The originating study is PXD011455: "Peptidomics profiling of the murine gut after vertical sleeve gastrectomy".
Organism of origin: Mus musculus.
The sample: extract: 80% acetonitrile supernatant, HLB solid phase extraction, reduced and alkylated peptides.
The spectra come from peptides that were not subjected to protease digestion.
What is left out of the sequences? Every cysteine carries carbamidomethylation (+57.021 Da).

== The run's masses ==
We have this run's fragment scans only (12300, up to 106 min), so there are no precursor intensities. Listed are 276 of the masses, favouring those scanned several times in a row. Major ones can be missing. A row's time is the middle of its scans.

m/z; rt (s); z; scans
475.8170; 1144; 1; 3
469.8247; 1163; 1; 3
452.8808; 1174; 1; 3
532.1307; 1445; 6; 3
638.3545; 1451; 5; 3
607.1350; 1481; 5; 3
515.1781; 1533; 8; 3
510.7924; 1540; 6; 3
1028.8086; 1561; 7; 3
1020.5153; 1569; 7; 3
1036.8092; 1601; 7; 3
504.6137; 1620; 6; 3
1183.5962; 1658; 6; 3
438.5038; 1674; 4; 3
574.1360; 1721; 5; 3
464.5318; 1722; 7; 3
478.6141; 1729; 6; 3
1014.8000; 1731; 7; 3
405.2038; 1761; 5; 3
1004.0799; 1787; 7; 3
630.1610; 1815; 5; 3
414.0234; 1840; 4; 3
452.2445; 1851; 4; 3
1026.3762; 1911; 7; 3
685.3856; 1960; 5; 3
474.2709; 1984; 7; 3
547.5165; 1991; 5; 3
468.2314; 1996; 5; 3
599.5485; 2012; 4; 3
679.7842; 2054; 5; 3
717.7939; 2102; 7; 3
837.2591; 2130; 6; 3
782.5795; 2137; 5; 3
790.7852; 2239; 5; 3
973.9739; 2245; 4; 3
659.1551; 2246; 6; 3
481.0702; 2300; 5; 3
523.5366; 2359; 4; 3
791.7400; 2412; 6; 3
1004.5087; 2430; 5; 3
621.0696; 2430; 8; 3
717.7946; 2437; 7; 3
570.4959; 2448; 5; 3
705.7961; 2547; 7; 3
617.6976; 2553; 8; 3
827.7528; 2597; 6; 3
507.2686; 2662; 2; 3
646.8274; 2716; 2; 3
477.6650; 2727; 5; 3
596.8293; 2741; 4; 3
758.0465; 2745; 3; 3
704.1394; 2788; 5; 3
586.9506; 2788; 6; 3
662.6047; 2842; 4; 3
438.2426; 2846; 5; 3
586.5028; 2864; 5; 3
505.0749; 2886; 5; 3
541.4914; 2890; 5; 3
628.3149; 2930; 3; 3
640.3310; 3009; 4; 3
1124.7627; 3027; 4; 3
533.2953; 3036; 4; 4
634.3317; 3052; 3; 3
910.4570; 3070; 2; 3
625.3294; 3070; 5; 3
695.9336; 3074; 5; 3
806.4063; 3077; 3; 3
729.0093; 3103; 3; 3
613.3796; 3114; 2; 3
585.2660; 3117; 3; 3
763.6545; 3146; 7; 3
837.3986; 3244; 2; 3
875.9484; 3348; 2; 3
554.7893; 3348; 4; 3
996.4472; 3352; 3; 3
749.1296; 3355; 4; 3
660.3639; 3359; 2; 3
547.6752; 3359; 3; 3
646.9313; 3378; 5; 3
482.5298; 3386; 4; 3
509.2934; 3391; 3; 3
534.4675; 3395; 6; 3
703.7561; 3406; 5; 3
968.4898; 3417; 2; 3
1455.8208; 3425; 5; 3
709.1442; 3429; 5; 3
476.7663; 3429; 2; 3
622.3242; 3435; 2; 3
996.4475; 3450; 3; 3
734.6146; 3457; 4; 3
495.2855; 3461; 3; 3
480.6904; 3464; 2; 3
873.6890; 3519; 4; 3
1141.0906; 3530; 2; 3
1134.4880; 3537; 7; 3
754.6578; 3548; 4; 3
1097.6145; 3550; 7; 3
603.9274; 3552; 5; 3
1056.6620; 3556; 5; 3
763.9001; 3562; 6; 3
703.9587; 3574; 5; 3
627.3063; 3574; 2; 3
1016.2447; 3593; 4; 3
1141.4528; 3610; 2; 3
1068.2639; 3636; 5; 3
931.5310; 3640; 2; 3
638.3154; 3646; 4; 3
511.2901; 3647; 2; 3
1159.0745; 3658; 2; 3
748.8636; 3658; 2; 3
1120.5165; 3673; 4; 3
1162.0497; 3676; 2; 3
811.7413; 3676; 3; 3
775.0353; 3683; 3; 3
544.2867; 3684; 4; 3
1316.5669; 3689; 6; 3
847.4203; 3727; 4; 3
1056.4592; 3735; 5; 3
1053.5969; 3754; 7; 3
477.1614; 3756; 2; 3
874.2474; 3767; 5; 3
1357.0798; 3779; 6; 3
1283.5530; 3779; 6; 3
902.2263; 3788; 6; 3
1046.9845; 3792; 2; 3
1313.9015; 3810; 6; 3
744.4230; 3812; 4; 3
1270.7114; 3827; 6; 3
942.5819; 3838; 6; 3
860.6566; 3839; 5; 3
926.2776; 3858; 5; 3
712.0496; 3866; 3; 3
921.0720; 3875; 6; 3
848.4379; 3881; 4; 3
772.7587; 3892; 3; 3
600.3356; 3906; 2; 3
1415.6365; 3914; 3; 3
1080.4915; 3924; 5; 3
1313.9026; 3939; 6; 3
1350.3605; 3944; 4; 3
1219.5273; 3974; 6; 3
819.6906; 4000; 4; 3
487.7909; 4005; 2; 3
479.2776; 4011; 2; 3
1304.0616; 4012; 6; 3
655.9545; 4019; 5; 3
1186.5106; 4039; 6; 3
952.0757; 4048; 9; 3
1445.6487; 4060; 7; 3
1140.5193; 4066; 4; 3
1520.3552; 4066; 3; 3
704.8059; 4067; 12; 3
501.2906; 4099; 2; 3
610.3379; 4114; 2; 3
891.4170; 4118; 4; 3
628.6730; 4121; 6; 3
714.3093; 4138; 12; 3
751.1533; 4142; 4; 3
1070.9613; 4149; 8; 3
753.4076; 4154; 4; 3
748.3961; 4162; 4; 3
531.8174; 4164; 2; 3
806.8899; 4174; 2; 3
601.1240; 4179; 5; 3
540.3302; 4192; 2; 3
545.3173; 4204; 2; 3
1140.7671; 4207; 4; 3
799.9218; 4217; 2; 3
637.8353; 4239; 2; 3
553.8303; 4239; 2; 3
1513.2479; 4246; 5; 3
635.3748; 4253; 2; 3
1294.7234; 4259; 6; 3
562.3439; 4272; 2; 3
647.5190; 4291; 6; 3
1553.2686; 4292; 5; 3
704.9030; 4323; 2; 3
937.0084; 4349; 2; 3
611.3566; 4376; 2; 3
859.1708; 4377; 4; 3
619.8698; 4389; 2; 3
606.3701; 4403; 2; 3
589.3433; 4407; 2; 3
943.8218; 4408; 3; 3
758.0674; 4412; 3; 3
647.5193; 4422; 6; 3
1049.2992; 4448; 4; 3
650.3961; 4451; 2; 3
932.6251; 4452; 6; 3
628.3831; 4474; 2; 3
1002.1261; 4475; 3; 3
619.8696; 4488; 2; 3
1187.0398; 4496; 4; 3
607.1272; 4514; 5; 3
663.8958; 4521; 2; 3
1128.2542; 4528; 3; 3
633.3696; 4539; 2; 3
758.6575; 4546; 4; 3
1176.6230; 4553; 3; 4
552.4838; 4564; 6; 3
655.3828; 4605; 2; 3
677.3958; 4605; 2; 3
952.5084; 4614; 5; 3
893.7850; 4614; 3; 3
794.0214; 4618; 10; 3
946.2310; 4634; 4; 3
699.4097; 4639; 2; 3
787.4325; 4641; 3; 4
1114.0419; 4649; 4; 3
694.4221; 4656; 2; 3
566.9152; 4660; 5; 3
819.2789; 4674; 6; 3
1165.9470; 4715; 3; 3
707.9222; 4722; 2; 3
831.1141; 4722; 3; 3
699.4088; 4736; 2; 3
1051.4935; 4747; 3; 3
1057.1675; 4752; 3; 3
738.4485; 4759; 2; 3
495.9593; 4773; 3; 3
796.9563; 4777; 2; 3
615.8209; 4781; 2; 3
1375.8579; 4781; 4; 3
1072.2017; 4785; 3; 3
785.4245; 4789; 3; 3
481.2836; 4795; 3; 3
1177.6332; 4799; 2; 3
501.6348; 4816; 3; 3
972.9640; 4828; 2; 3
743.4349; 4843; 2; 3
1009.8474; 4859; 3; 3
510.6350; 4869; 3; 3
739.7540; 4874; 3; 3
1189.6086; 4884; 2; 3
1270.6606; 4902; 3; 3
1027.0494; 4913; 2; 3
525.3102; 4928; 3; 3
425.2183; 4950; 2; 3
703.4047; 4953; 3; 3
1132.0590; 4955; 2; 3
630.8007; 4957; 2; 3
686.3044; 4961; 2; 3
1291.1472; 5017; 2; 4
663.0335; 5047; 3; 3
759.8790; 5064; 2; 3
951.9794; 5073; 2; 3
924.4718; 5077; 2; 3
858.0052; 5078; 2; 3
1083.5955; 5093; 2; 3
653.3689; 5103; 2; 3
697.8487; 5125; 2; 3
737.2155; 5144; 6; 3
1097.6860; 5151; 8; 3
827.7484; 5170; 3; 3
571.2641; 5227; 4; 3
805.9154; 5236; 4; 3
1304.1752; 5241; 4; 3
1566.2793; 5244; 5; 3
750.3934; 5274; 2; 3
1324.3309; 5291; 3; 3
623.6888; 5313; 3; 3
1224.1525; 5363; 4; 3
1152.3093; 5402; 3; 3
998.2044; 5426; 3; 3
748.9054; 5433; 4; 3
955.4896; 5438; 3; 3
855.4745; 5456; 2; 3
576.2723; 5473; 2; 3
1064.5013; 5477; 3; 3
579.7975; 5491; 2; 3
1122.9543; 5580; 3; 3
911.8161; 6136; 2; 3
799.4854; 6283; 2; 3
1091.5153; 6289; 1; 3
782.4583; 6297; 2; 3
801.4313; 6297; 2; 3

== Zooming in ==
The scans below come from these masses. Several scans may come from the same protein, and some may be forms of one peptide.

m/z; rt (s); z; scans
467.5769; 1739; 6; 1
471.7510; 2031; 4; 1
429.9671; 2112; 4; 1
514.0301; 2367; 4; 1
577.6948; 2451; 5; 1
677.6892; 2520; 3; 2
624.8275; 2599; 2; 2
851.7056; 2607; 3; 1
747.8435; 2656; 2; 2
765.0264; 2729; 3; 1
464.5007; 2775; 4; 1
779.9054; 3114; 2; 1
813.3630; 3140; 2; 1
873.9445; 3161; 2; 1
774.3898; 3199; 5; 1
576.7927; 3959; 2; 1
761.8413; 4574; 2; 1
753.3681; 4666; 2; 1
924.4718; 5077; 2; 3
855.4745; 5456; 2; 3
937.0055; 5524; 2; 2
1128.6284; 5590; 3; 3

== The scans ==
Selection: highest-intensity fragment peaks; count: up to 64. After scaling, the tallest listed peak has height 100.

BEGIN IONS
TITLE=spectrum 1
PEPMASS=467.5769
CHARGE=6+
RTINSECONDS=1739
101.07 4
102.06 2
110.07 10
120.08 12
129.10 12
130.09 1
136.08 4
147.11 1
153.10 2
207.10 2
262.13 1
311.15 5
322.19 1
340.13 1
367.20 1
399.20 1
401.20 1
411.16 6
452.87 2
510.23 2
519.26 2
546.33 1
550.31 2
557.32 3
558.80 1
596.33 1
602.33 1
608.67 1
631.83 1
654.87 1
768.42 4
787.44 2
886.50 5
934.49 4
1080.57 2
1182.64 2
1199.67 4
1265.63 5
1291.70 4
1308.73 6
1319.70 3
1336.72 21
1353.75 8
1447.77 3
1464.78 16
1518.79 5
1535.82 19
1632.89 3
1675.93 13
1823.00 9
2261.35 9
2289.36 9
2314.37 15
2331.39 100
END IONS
Proposed sequence: KQKTQNFRPAHQAPMAQTTIHMVH (high)
Ion assignments: H immonium 110.07; b2-H2O^2 120.08; y4^2 262.13; y9^2 519.26; b13^2 768.42; b10-NH3 1182.64; b10 1199.67; y11 1265.63; a11 1308.73; b11-NH3 1319.70; b11 1336.72; b12-NH3 1447.77; b12 1464.78; b13-NH3 1518.79; b13 1535.82; b14 1632.89

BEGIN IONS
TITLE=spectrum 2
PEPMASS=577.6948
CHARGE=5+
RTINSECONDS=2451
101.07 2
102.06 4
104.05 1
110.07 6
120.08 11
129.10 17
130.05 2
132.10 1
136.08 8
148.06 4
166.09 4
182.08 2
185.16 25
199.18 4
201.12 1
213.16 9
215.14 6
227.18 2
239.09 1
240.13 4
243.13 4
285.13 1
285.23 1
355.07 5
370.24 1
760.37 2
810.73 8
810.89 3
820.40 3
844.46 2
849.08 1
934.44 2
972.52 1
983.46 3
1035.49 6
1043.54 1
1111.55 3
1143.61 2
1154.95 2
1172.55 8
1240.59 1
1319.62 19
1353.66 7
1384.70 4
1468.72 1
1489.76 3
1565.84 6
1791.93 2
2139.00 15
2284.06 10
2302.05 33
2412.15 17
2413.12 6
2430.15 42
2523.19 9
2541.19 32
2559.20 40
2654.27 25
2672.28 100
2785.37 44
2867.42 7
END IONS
Proposed sequence: VIIEKYYTRLGNDFHTNKRVCEE (very high)
Ion assignments: E immonium 102.06; H immonium 110.07; F immonium 120.08; y1-H2O 130.05; Y immonium 136.08; y1 148.06; a2 185.16; internal II-CO 199.18; b2 213.16; internal IE-CO 215.14; internal II 227.18; internal IE 243.13; internal FH 285.13; y19^3 810.73; y6 820.40; y7 934.44; y8 1035.49; y9 1172.55; y10 1319.62; b13 1565.84; y17 2139.00; y18-H2O 2284.06; y18 2302.05; y19-H2O 2412.15; y19-NH3 2413.12; y19 2430.15; y20-H2O 2541.19; y20 2559.20; y21-H2O 2654.27; y21 2672.28; y22 2785.37

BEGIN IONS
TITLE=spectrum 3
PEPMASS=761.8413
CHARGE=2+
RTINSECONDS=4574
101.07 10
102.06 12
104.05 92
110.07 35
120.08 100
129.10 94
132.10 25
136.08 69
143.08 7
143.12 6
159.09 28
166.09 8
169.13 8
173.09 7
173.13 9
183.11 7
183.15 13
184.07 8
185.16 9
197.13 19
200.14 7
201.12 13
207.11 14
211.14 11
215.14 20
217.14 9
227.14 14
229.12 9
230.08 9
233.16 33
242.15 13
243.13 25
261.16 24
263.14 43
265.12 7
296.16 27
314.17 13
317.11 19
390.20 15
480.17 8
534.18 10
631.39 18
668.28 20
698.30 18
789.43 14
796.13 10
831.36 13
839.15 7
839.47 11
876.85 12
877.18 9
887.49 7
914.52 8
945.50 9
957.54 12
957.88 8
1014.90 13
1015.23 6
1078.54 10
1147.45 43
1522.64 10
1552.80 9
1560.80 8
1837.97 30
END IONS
Proposed sequence: FLEYDYSNDLML (very high)
Ion assignments: E immonium 102.06; M immonium 104.05; F immonium 120.08; y1 132.10; Y immonium 136.08; a2 233.16; b2 261.16; y2 263.14; internal SND 317.11; b3 390.20; internal DYSN 480.17; b5 668.28; b6 831.36; b9 1147.45

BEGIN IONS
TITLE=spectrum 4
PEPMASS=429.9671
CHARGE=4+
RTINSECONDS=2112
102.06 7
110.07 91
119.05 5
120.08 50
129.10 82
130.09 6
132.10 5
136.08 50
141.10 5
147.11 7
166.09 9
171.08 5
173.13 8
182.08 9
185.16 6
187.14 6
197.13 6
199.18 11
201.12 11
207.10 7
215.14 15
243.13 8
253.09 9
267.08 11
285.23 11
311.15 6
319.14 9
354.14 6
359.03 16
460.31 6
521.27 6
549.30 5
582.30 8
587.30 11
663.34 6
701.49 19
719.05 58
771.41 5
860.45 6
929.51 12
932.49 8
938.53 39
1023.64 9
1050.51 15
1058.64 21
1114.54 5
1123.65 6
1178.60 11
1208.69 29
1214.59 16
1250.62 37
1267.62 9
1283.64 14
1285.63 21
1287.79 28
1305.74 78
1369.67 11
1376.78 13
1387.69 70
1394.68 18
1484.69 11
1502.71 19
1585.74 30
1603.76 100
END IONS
Proposed sequence: ITDHSITARGFQAHY (very high)
Ion assignments: H immonium 110.07; F immonium 120.08; Y immonium 136.08; internal SI-CO 173.13; y1 182.08; a2 187.14; b2-H2O 197.13; internal SI 201.12; b2 215.14; internal DH 253.09; y2 319.14; internal TDH 354.14; y10^2 582.30; y9 1050.51; y11 1250.62; y12-H2O 1369.67; y12 1387.69; y13-H2O 1484.69; y13 1502.71; y14-H2O 1585.74; y14 1603.76

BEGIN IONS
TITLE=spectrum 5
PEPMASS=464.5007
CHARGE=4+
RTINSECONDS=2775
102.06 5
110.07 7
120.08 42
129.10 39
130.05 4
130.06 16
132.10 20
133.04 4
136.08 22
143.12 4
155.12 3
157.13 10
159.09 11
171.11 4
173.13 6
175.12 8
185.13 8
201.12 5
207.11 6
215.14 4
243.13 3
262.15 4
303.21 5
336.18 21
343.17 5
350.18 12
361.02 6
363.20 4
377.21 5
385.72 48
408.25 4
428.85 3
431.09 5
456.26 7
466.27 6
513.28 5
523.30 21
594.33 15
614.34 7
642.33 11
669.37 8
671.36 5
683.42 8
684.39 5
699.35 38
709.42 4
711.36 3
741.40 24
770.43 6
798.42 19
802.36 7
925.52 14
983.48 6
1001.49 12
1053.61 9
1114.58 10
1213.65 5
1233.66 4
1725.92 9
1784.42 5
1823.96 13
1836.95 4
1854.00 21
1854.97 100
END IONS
Proposed sequence: [Acetyl]-SGRLWCKAIFAGYKR (very high)
Ion assignments: a1 102.06; F immonium 120.08; b1 130.05; C(cam) immonium 133.04; Y immonium 136.08; W immonium 159.09; y1 175.12; y4^2 262.15; y2 303.21; b3 343.17; b4 456.26; y3 466.27; y4 523.30; y5 594.33; a5 614.34; b5 642.33; y6 741.40; b6 802.36; y8 925.52; b8-H2O 983.48; b8 1001.49; y9 1053.61; b9 1114.58; y10 1213.65; y14 1725.92; precursor 1854.97

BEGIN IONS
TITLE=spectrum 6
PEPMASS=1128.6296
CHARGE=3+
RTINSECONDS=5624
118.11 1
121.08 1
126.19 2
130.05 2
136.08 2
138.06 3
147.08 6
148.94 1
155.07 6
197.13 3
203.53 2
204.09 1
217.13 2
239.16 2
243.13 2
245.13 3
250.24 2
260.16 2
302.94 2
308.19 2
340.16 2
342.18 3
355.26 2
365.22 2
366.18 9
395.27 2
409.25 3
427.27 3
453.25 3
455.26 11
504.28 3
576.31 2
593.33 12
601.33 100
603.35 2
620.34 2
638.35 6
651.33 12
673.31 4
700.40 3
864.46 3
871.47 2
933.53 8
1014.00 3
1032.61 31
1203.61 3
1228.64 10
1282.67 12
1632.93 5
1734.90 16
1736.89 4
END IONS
Proposed sequence: no reliable match

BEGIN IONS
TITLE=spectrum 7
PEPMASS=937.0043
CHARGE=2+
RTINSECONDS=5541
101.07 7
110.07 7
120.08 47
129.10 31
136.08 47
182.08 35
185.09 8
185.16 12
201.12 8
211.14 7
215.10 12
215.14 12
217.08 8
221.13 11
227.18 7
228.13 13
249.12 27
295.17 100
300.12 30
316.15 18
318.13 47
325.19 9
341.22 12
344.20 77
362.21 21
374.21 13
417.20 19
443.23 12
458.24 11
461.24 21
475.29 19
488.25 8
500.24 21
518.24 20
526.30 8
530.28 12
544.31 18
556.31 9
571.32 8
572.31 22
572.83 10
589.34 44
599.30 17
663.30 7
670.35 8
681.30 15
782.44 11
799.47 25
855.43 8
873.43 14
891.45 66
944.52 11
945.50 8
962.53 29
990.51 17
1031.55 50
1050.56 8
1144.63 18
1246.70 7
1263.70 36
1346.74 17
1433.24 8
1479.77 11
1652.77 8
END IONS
Proposed sequence: FTILNPIYSITTDVLY (very high)
Ion assignments: F immonium 120.08; Y immonium 136.08; y1 182.08; internal SI 201.12; internal PI 211.14; internal DV 215.10; internal TI 215.14; internal TD 217.08; a2 221.13; internal IL 227.18; internal LN 228.13; b2 249.12; y2 295.17; internal TTD-H2O 300.12; internal TDV 316.15; internal TTD 318.13; internal LNP 325.19; internal ILN 341.22; b3-H2O 344.20; b3 362.21; internal PIY 374.21; internal TTDV 417.20; internal PIYS 461.24; b4 475.29; internal NPIY 488.25; b5-H2O 571.32; b5-NH3 572.31; b5 589.34; b7-NH3 782.44; b7 799.47; b8-H2O 944.52; b8-NH3 945.50; b8 962.53; b9-H2O 1031.55; b10-H2O 1144.63; b11 1263.70; b12-H2O 1346.74; b13 1479.77

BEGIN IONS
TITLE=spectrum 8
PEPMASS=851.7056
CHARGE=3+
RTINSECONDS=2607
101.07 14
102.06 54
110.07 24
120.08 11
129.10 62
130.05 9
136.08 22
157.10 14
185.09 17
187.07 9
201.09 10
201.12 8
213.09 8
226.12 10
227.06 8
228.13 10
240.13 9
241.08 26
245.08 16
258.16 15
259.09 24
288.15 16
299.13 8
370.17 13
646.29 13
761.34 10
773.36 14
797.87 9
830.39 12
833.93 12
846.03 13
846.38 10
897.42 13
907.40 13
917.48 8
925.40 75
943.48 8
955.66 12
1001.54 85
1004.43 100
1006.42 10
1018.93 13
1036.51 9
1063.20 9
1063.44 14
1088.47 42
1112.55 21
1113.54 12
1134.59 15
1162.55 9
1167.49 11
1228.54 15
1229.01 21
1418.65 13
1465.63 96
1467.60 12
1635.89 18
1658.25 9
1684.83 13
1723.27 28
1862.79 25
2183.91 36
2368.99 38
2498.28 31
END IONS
Proposed sequence: PSGQFSSPHYPSNYPNNARCSW (high)
Ion assignments: Q immonium 101.07; H immonium 110.07; F immonium 120.08; Y immonium 136.08; a2 157.10; b2 185.09; internal PSN 299.13; b4 370.17; precursor-NH3^3 846.03; a9 897.42; y7 907.40; b9 925.40; y8 1004.43; y17^2 1018.93; b10 1088.47; y9 1167.49; y21^2 1228.54; y12 1465.63; y15 1862.79; y18 2183.91; y20 2368.99

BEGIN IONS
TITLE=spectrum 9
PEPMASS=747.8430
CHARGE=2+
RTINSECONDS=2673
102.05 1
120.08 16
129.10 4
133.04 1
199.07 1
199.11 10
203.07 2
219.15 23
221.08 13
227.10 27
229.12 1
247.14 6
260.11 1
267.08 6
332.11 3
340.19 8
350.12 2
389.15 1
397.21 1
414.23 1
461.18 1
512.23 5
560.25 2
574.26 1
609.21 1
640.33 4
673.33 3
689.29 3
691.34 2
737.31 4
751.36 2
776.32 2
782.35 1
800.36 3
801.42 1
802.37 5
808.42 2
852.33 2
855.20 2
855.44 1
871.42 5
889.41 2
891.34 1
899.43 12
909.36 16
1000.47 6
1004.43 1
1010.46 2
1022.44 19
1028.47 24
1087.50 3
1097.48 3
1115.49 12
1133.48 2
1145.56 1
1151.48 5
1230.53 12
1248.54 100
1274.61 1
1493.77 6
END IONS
Proposed sequence: FVPEIGDKCVESD (very high)
Ion assignments: E immonium 102.05; F immonium 120.08; C(cam) immonium 133.04; internal PE-CO 199.11; y2-H2O 203.07; a2 219.15; y2 221.08; internal PE 227.10; internal VE 229.12; b2 247.14; internal CV 260.11; y3-H2O 332.11; internal PEI 340.19; y3 350.12; internal CVE 389.15; internal PEIG 397.21; internal IGDK 414.23; internal GDKC 461.18; internal PEIGD 512.23; y5 609.21; internal PEIGDK 640.33; y6 737.31; y7 852.33; y8-H2O 891.34; y8 909.36; y9-H2O 1004.43; y9 1022.44; y10-H2O 1133.48; b10 1145.56; y10 1151.48; y11-H2O 1230.53; y11 1248.54; b11 1274.61

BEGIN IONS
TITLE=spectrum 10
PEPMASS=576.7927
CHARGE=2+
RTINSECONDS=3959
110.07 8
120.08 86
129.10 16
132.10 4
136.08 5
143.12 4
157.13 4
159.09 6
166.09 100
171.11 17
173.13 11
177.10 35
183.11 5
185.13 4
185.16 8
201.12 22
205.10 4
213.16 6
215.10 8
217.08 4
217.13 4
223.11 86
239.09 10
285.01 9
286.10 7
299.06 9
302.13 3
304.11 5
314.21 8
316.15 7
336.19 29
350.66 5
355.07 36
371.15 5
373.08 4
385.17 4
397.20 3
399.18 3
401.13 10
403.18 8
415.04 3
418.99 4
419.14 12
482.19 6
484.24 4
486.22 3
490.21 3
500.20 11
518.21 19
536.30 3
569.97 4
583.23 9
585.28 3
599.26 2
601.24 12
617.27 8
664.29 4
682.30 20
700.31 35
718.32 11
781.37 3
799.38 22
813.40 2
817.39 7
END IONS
Proposed sequence: unassigned

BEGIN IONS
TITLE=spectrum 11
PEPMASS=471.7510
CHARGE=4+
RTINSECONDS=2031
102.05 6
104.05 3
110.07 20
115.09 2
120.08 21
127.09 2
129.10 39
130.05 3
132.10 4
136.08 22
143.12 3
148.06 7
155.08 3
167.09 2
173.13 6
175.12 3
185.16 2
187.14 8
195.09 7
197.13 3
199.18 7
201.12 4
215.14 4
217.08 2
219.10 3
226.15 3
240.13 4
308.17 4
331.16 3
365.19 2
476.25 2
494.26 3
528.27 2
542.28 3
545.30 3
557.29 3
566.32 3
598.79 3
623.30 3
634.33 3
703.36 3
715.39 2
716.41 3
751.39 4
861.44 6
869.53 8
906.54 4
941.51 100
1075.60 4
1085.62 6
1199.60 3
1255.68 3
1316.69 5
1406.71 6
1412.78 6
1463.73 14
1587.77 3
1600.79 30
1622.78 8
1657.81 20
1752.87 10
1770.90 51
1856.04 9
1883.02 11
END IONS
Proposed sequence: ILGHGPLTSEQKEKFAE (very high)
Ion assignments: E immonium 102.05; H immonium 110.07; F immonium 120.08; y1-H2O 130.05; y1 148.06; a2 199.18; y2 219.10; internal LGH 308.17; internal LGHG 365.19; y4-H2O 476.25; y4 494.26; internal PLTSE 528.27; y10^2 598.79; y5 623.30; y7-H2O 861.44; y12 1406.71; y13 1463.73; y14 1600.79; y15 1657.81; y16-H2O 1752.87; y16 1770.90

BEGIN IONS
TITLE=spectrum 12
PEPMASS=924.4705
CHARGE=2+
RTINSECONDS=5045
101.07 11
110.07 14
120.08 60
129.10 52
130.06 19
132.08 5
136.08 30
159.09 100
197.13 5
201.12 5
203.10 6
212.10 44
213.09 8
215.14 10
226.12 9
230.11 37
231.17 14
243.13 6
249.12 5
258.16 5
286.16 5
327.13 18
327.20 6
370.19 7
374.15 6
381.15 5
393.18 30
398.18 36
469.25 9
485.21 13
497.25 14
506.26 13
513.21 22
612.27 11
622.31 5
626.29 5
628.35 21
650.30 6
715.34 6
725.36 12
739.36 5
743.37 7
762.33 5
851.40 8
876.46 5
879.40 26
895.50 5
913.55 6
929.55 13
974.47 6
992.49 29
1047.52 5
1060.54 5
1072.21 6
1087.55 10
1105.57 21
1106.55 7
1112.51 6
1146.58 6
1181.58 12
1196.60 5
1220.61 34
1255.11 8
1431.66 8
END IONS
Proposed sequence: TQYLCGGVLLDPNWVL (very high)
Ion assignments: Q immonium 101.07; Y immonium 136.08; W immonium 159.09; b2-H2O 212.10; b2-NH3 213.09; b2 230.11; y2 231.17; internal WV-CO 258.16; internal WV 286.16; internal DPN 327.13; internal GGVL 327.20; internal CGGV 374.15; b3 393.18; internal PNW 398.18; internal PNWV 497.25; b4 506.26; internal DPNW 513.21; y5 628.35; y6-H2O 725.36; y6 743.37; a8 851.40; b8 879.40; b9-H2O 974.47; b9 992.49; b10-H2O 1087.55; b10 1105.57

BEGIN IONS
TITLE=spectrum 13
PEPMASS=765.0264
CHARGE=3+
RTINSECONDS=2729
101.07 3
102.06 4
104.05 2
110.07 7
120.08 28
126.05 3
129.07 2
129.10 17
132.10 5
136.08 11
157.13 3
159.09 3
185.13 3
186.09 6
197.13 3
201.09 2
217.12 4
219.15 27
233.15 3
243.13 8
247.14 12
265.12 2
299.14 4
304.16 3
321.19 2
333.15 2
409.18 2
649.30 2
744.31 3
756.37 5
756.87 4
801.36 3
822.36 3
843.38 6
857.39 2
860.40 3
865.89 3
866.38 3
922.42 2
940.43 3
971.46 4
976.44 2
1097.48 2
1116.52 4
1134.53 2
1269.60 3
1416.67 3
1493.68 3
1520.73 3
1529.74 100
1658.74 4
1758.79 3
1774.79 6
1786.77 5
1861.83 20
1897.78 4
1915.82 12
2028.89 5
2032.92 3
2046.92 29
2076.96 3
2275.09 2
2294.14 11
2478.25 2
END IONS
Proposed sequence: VFGQSGAGNNWAKGHYTEGAEL (high)
Ion assignments: E immonium 102.06; H immonium 110.07; F immonium 120.08; internal GA 129.07; y1 132.10; Y immonium 136.08; W immonium 159.09; internal GQ 186.09; internal AE 201.09; a2 219.15; y2-H2O 243.13; b2 247.14; internal YT 265.12; b3 304.16; internal FGQ 333.15; b15^2 756.37; b9-NH3 801.36; y18-H2O^2 922.42; y9 976.44; b15-H2O 1493.68; b17-NH3 1758.79; y17 1774.79; y18 1861.83; y20-H2O 2028.89; b20 2032.92; y20 2046.92

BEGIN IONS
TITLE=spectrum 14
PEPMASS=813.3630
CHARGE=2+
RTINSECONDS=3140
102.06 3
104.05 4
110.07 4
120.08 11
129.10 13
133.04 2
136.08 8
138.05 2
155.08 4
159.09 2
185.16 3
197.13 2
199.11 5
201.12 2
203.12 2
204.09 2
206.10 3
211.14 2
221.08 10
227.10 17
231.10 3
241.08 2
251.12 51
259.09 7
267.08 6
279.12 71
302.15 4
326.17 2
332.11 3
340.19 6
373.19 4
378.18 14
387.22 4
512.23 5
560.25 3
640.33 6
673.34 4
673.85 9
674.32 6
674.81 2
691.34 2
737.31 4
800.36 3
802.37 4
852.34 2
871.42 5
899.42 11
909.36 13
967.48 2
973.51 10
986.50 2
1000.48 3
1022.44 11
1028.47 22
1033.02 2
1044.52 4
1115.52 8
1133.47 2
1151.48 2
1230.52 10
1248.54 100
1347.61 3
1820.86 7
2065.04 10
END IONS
Relative to scan 9, this peptide measures about 131.04 Da heavier. Shared peaks include that scan's y2, y6, y7, y8, y9, y10 and y11. Moved by the same mass: scan 9's b2 to 378.18 (b3 here).
Proposed sequence: MFVPEIGDKCVESD (very high)
Ion assignments: E immonium 102.06; M immonium 104.05; F immonium 120.08; C(cam) immonium 133.04; internal VP 197.13; internal PE-CO 199.11; y2 221.08; internal PE 227.10; a2 251.12; b2 279.12; internal VPE 326.17; y3-H2O 332.11; internal PEI 340.19; b3 378.18; internal PEIGD 512.23; internal PEIGDK 640.33; y6 737.31; y7 852.34; y8 909.36; b9-NH3 1000.48; y9 1022.44; y10-H2O 1133.47; y10 1151.48; y11-H2O 1230.52; y11 1248.54; y12 1347.61

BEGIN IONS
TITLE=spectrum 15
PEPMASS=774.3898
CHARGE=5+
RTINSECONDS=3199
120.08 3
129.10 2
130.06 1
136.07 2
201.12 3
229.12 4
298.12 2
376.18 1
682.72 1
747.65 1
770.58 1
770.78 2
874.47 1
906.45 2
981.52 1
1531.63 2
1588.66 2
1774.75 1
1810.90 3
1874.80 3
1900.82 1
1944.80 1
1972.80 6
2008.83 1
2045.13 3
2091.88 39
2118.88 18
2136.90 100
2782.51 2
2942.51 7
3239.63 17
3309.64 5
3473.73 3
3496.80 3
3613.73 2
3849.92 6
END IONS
Proposed sequence: none found

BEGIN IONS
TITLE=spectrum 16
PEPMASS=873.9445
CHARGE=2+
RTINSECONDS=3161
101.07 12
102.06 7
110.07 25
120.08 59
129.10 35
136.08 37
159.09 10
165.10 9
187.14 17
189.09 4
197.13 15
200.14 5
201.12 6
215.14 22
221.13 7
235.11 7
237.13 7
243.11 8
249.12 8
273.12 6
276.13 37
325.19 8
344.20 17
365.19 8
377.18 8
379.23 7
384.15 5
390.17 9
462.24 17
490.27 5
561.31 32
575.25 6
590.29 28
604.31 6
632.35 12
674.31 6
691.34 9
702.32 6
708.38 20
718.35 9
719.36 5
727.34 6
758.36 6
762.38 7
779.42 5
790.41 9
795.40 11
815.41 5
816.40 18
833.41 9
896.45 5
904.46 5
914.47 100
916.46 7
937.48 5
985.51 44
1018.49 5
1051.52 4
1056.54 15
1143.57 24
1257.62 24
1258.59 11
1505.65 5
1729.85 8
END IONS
Proposed sequence: ITFQNSAAPVQHVFST (very high)
Ion assignments: Q immonium 101.07; y1-H2O 102.06; H immonium 110.07; F immonium 120.08; a2 187.14; y2-H2O 189.09; b2-H2O 197.13; b2 215.14; internal TF-CO 221.13; internal FS 235.11; internal HV 237.13; internal QN 243.11; internal TF 249.12; internal NSA 273.12; internal FQ 276.13; internal PVQ 325.19; b3-H2O 344.20; internal VQH 365.19; internal TFQ 377.18; internal FQN 390.17; internal PVQH 462.24; b4 490.27; internal PVQHV 561.31; y5 590.29; b5 604.31; b6-NH3 674.31; b6 691.34; internal PVQHVF 708.38; y6 718.35; y14-NH3^2 758.36; b7 762.38; b8-H2O 815.41; b8-NH3 816.40; b8 833.41; y8-H2O 896.45; y8 914.47; y9 985.51; y10 1056.54; y11 1143.57; y12 1257.62

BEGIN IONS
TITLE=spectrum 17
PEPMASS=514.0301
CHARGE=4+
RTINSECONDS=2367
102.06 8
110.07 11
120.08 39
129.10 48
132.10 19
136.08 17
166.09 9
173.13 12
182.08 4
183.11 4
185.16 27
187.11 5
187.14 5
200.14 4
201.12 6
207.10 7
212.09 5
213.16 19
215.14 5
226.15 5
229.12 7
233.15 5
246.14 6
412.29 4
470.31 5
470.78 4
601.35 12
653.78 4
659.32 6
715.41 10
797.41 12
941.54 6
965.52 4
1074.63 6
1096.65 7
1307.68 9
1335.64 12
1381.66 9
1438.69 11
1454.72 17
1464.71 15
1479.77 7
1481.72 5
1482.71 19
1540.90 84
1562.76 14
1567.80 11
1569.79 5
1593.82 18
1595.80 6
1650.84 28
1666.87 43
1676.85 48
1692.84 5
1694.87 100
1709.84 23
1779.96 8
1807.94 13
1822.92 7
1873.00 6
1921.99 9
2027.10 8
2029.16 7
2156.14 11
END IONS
Proposed sequence: VLFPRHTNATARDNTINL (high)
Ion assignments: H immonium 110.07; F immonium 120.08; y1 132.10; a2 185.16; b2 213.16; y2-NH3 229.12; y2 246.14; b14^2 797.41; b8 965.52; b13 1479.77; b14 1593.82; a15 1666.87; b15-H2O 1676.85; b15 1694.87; a16 1779.96; b16 1807.94; y16-H2O 1822.92; b17 1921.99

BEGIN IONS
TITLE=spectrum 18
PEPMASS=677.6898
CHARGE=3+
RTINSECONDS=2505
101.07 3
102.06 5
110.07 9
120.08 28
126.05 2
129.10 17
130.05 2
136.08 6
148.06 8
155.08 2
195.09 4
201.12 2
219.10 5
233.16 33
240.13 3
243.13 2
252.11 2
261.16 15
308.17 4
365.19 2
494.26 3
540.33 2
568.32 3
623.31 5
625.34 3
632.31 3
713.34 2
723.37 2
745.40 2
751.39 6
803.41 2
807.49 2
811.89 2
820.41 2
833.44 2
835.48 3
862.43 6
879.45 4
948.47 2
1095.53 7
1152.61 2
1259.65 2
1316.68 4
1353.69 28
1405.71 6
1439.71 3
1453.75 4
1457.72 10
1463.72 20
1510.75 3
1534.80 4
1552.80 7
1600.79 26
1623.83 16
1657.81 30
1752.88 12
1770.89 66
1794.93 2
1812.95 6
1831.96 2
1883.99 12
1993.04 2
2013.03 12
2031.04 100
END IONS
Relative to scan 11, the neutral mass is about 147.07 Da heavier. The peaks in common include scan 11's y1, y2, y4, y5, y13, y14, y15 and y16.
Proposed sequence: FILGHGPLTSEQKEKFAE (very high)
Ion assignments: Q immonium 101.07; E immonium 102.06; H immonium 110.07; F immonium 120.08; y1-H2O 130.05; y1 148.06; internal GP 155.08; internal GH 195.09; y2 219.10; a2 233.16; internal GHG 252.11; b2 261.16; internal LGH 308.17; internal LGHG 365.19; y4 494.26; a5 540.33; b5 568.32; y5 623.31; b6 625.34; b12-NH3^2 632.31; y13-H2O^2 723.37; y6 751.39; a8 807.49; y15-H2O^2 820.41; b15^2 833.44; b8 835.48; y7-NH3 862.43; y7 879.45; y9 1095.53; b11 1152.61; y13 1463.72; y14 1600.79; y15 1657.81; y16-H2O 1752.88; y16 1770.89; b16-H2O 1794.93; b16 1812.95; b17 1883.99; precursor 2031.04

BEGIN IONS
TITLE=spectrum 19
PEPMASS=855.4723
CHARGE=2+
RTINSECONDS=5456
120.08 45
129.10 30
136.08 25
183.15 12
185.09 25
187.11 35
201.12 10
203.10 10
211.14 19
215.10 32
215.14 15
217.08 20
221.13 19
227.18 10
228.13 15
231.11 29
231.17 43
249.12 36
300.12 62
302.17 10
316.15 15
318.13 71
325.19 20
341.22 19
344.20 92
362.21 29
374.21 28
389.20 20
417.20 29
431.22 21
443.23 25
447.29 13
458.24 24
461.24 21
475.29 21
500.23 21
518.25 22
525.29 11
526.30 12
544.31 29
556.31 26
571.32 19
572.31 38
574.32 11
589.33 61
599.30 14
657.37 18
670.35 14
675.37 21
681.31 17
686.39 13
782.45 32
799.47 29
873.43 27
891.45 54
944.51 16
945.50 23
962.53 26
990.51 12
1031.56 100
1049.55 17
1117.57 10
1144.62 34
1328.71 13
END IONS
Against scan 7, this peptide measures about 163.06 Da lighter. Recurring here: scan 7's b2, b3, b4, b5, b7 and b8.
Proposed sequence: FTILNPIYSITTDVL (very high)
Ion assignments: F immonium 120.08; Y immonium 136.08; internal PI-CO 183.15; internal TT-H2O 185.09; internal DV-CO 187.11; internal SI 201.12; internal TT 203.10; internal PI 211.14; internal DV 215.10; internal TI 215.14; internal TD 217.08; a2 221.13; internal IL 227.18; internal LN 228.13; b2-H2O 231.11; y2 231.17; b2 249.12; internal TTD-H2O 300.12; internal SIT 302.17; internal TDV 316.15; internal TTD 318.13; internal LNP 325.19; internal ILN 341.22; b3-H2O 344.20; b3 362.21; internal PIY 374.21; internal TTDV 417.20; a4 447.29; internal PIYS 461.24; b4 475.29; b5-H2O 571.32; b5-NH3 572.31; internal PIYSI 574.32; b5 589.33; b6 686.39; b7-NH3 782.45; b7 799.47; b8-H2O 944.51; b8-NH3 945.50; b8 962.53; b9-H2O 1031.56; b9 1049.55; b10-H2O 1144.62

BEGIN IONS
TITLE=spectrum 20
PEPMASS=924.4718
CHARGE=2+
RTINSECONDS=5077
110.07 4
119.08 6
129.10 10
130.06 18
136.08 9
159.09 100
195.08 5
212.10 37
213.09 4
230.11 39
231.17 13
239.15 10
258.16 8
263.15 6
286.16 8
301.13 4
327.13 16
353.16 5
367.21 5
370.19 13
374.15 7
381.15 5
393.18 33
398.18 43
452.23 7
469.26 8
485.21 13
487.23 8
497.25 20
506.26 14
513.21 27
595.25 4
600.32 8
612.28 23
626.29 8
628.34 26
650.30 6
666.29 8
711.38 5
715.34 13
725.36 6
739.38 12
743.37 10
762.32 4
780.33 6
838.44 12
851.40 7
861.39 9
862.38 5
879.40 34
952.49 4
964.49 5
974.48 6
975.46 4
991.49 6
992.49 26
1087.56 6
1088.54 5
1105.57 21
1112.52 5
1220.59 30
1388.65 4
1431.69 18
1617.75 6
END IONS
Same precursor as scan 12. Shared peaks include that scan's b3, b4, b8, b9, b10, y2, y5 and y6.
Proposed sequence: TQYLCGGVLLDPNWVL (very high)
Ion assignments: Y immonium 136.08; W immonium 159.09; b2-H2O 212.10; b2-NH3 213.09; b2 230.11; y2 231.17; internal WV-CO 258.16; internal WV 286.16; internal NW 301.13; internal DPN 327.13; internal CGGV 374.15; b3 393.18; internal PNW 398.18; internal PNWV 497.25; b4 506.26; internal DPNW 513.21; y5 628.34; b5 666.29; y6-H2O 725.36; y6 743.37; b7-H2O 762.32; b7 780.33; y7-H2O 838.44; a8 851.40; b8-H2O 861.39; b8-NH3 862.38; b8 879.40; a9 964.49; b9-H2O 974.48; b9-NH3 975.46; b9 992.49; b10-H2O 1087.56; b10-NH3 1088.54; b10 1105.57; b11 1220.59; b13 1431.69

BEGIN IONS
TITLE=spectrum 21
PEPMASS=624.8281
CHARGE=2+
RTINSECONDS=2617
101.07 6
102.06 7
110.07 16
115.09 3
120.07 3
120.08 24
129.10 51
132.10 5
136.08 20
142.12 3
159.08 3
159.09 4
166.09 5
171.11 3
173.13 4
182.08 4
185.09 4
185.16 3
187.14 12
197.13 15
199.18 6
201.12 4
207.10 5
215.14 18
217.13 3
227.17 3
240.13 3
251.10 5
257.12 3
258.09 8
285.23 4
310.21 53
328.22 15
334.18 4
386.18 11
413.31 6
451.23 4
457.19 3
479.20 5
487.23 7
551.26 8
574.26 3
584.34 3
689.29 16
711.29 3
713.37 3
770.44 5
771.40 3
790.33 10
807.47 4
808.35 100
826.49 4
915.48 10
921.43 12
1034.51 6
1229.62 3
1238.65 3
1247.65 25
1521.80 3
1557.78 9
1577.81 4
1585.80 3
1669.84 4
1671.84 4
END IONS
Proposed sequence: LTLLPCKTSDT (very high)
Ion assignments: y1-H2O 102.06; y1 120.07; a2 187.14; b2-H2O 197.13; internal LL-CO 199.18; b2 215.14; internal LL 227.17; internal PC 258.09; b3-H2O 310.21; b3 328.22; internal PCK 386.18; internal PCKT 487.23; y5 551.26; internal PCKTS 574.26; internal PCKTSD 689.29; y6 711.29; y7-H2O 790.33; y7 808.35; b7 826.49; y8 921.43; y9 1034.51

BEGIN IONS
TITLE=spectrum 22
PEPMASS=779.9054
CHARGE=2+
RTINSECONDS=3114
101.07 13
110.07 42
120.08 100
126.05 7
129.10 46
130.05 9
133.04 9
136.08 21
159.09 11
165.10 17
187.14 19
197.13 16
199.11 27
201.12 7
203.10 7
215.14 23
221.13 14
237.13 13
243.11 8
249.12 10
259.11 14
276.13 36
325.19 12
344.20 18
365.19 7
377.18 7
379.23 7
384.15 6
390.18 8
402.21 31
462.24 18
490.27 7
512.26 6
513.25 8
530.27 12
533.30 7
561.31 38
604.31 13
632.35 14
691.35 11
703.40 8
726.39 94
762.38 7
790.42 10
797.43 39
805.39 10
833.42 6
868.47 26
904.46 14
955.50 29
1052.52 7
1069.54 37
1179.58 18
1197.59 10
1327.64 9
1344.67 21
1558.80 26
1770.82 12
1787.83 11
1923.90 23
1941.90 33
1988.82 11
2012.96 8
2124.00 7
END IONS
Against scan 16, this peptide measures about 188.08 Da lighter. Shared peaks include scan 16's b2, b4, b5, b6, b7 and b8. Moved by the same mass: that scan's y5 to 402.21 (y3 here), y6 to 530.27 (y4 here), y8 to 726.39 (y6 here), y9 to 797.43 (y7 here), y10 to 868.47 (y8 here).
Proposed sequence: ITFQNSAAPVQHVF (very high)
Ion assignments: H immonium 110.07; F immonium 120.08; a2 187.14; b2-H2O 197.13; b2 215.14; internal TF-CO 221.13; internal HV 237.13; internal QN 243.11; internal TF 249.12; internal FQ 276.13; internal PVQ 325.19; b3-H2O 344.20; internal VQH 365.19; internal TFQ 377.18; internal FQN 390.18; y3 402.21; internal PVQH 462.24; b4 490.27; y4-H2O 512.26; y4-NH3 513.25; y4 530.27; internal PVQHV 561.31; b5 604.31; b6 691.35; y6 726.39; b7 762.38; y7 797.43; b8 833.42; y8 868.47; y9 955.50; y10-NH3 1052.52; y10 1069.54; y11-H2O 1179.58; y11 1197.59; y12-NH3 1327.64; y12 1344.67; precursor 1558.80

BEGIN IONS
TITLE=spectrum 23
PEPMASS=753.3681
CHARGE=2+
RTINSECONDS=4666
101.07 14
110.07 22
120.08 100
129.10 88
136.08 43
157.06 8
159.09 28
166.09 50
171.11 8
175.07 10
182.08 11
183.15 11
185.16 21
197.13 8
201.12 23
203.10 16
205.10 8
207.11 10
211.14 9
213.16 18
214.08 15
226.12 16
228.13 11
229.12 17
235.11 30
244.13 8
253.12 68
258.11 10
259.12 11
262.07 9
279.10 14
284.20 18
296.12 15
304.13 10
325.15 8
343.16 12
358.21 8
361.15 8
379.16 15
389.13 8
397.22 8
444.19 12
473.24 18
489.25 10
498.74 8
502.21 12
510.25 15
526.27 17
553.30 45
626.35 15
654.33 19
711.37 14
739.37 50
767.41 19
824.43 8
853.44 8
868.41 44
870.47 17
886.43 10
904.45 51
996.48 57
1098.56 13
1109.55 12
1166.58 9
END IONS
Proposed sequence: [Acetyl]-GDKPIWEQIGSSF (very high)
Ion assignments: Q immonium 101.07; F immonium 120.08; internal SS-H2O 157.06; W immonium 159.09; y1 166.09; internal IG 171.11; internal SS 175.07; internal PI-CO 183.15; internal PI 211.14; y2-H2O 235.11; internal DK 244.13; y2 253.12; internal EQ 258.11; b3-H2O 325.15; b3 343.16; y4-H2O 379.16; internal PIW 397.22; internal WEQ 444.19; b8^2 498.74; y5 510.25; internal PIWE 526.27; b5 553.30; internal PIWEQ 654.33; b6 739.37; internal PIWEQI 767.41; b7 868.41; b8 996.48; b9 1109.55; b10 1166.58

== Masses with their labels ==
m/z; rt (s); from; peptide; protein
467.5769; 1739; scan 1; KQKTQNFRPAHQAPMAQTTIHMVH; Lgals9
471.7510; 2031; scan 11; ILGHGPLTSEQKEKFAE; Obp1a
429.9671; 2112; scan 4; ITDHSITARGFQAHY; Dmbt1
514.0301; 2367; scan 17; VLFPRHTNATARDNTINL; Arpc2
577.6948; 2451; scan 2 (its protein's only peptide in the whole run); VIIEKYYTRLGNDFHTNKRVCEE; Rps17 (rests on one peptide)
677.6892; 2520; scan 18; FILGHGPLTSEQKEKFAE; Obp1a
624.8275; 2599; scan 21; LTLLPCKTSDT; Pnliprp1
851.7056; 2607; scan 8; PSGQFSSPHYPSNYPNNARCSW; Dmbt1
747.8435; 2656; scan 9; FVPEIGDKCVESD; Obp2a
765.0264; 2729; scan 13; VFGQSGAGNNWAKGHYTEGAEL; Tubb4b (or a close relative)
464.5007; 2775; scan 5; [Acetyl]-SGRLWCKAIFAGYKR; Rpl35a
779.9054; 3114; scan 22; ITFQNSAAPVQHVF; Lgals9
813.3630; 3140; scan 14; MFVPEIGDKCVESD; Obp2a
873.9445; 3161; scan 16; ITFQNSAAPVQHVFST; Lgals9
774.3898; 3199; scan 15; unassigned; -
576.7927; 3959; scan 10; unassigned; -
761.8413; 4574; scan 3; FLEYDYSNDLML; Klk1b3
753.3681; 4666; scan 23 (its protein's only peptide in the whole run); [Acetyl]-GDKPIWEQIGSSF; Nutf2 (rests on one peptide)
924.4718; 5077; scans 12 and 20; TQYLCGGVLLDPNWVL; Klk1b3
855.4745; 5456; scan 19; FTILNPIYSITTDVL; Hnrnpl
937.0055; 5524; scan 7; FTILNPIYSITTDVLY; Hnrnpl
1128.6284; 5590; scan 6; unassigned; -

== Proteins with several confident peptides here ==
- Scans 1, 16 and 22: 3 peptides of Galectin-9 (Lgals9, O08573). These scans cover residues 144-159 and 176-199 of its 353 residues.
- Scans 3, 12 and 20: 2 peptides of Kallikrein 1-related peptidase b3 (Klk1b3, P00756). These scans cover residues 46-61 and 112-123 of its 261 residues.
- Scans 4 and 8: 2 peptides of Scavenger receptor cysteine-rich domain-containing protein DMBT1 (Dmbt1, Q60997). These scans cover residues 1272-1293 and 1725-1739 of its 2085 residues.
- Scans 7 and 19: 2 peptides of Heterogeneous nuclear ribonucleoprotein L (Hnrnpl, Q8R081). These scans cover residues 194-209 of its 586 residues.
- Scans 9 and 14: 2 peptides of Odorant-binding protein 2a (Obp2a, Q8K1H9). These scans cover residues 163-176 of its 176 residues.
- Scans 11 and 18: 2 peptides of Odorant-binding protein 1a (Obp1a, Q9D3H2). These scans cover residues 123-140 of its 163 residues.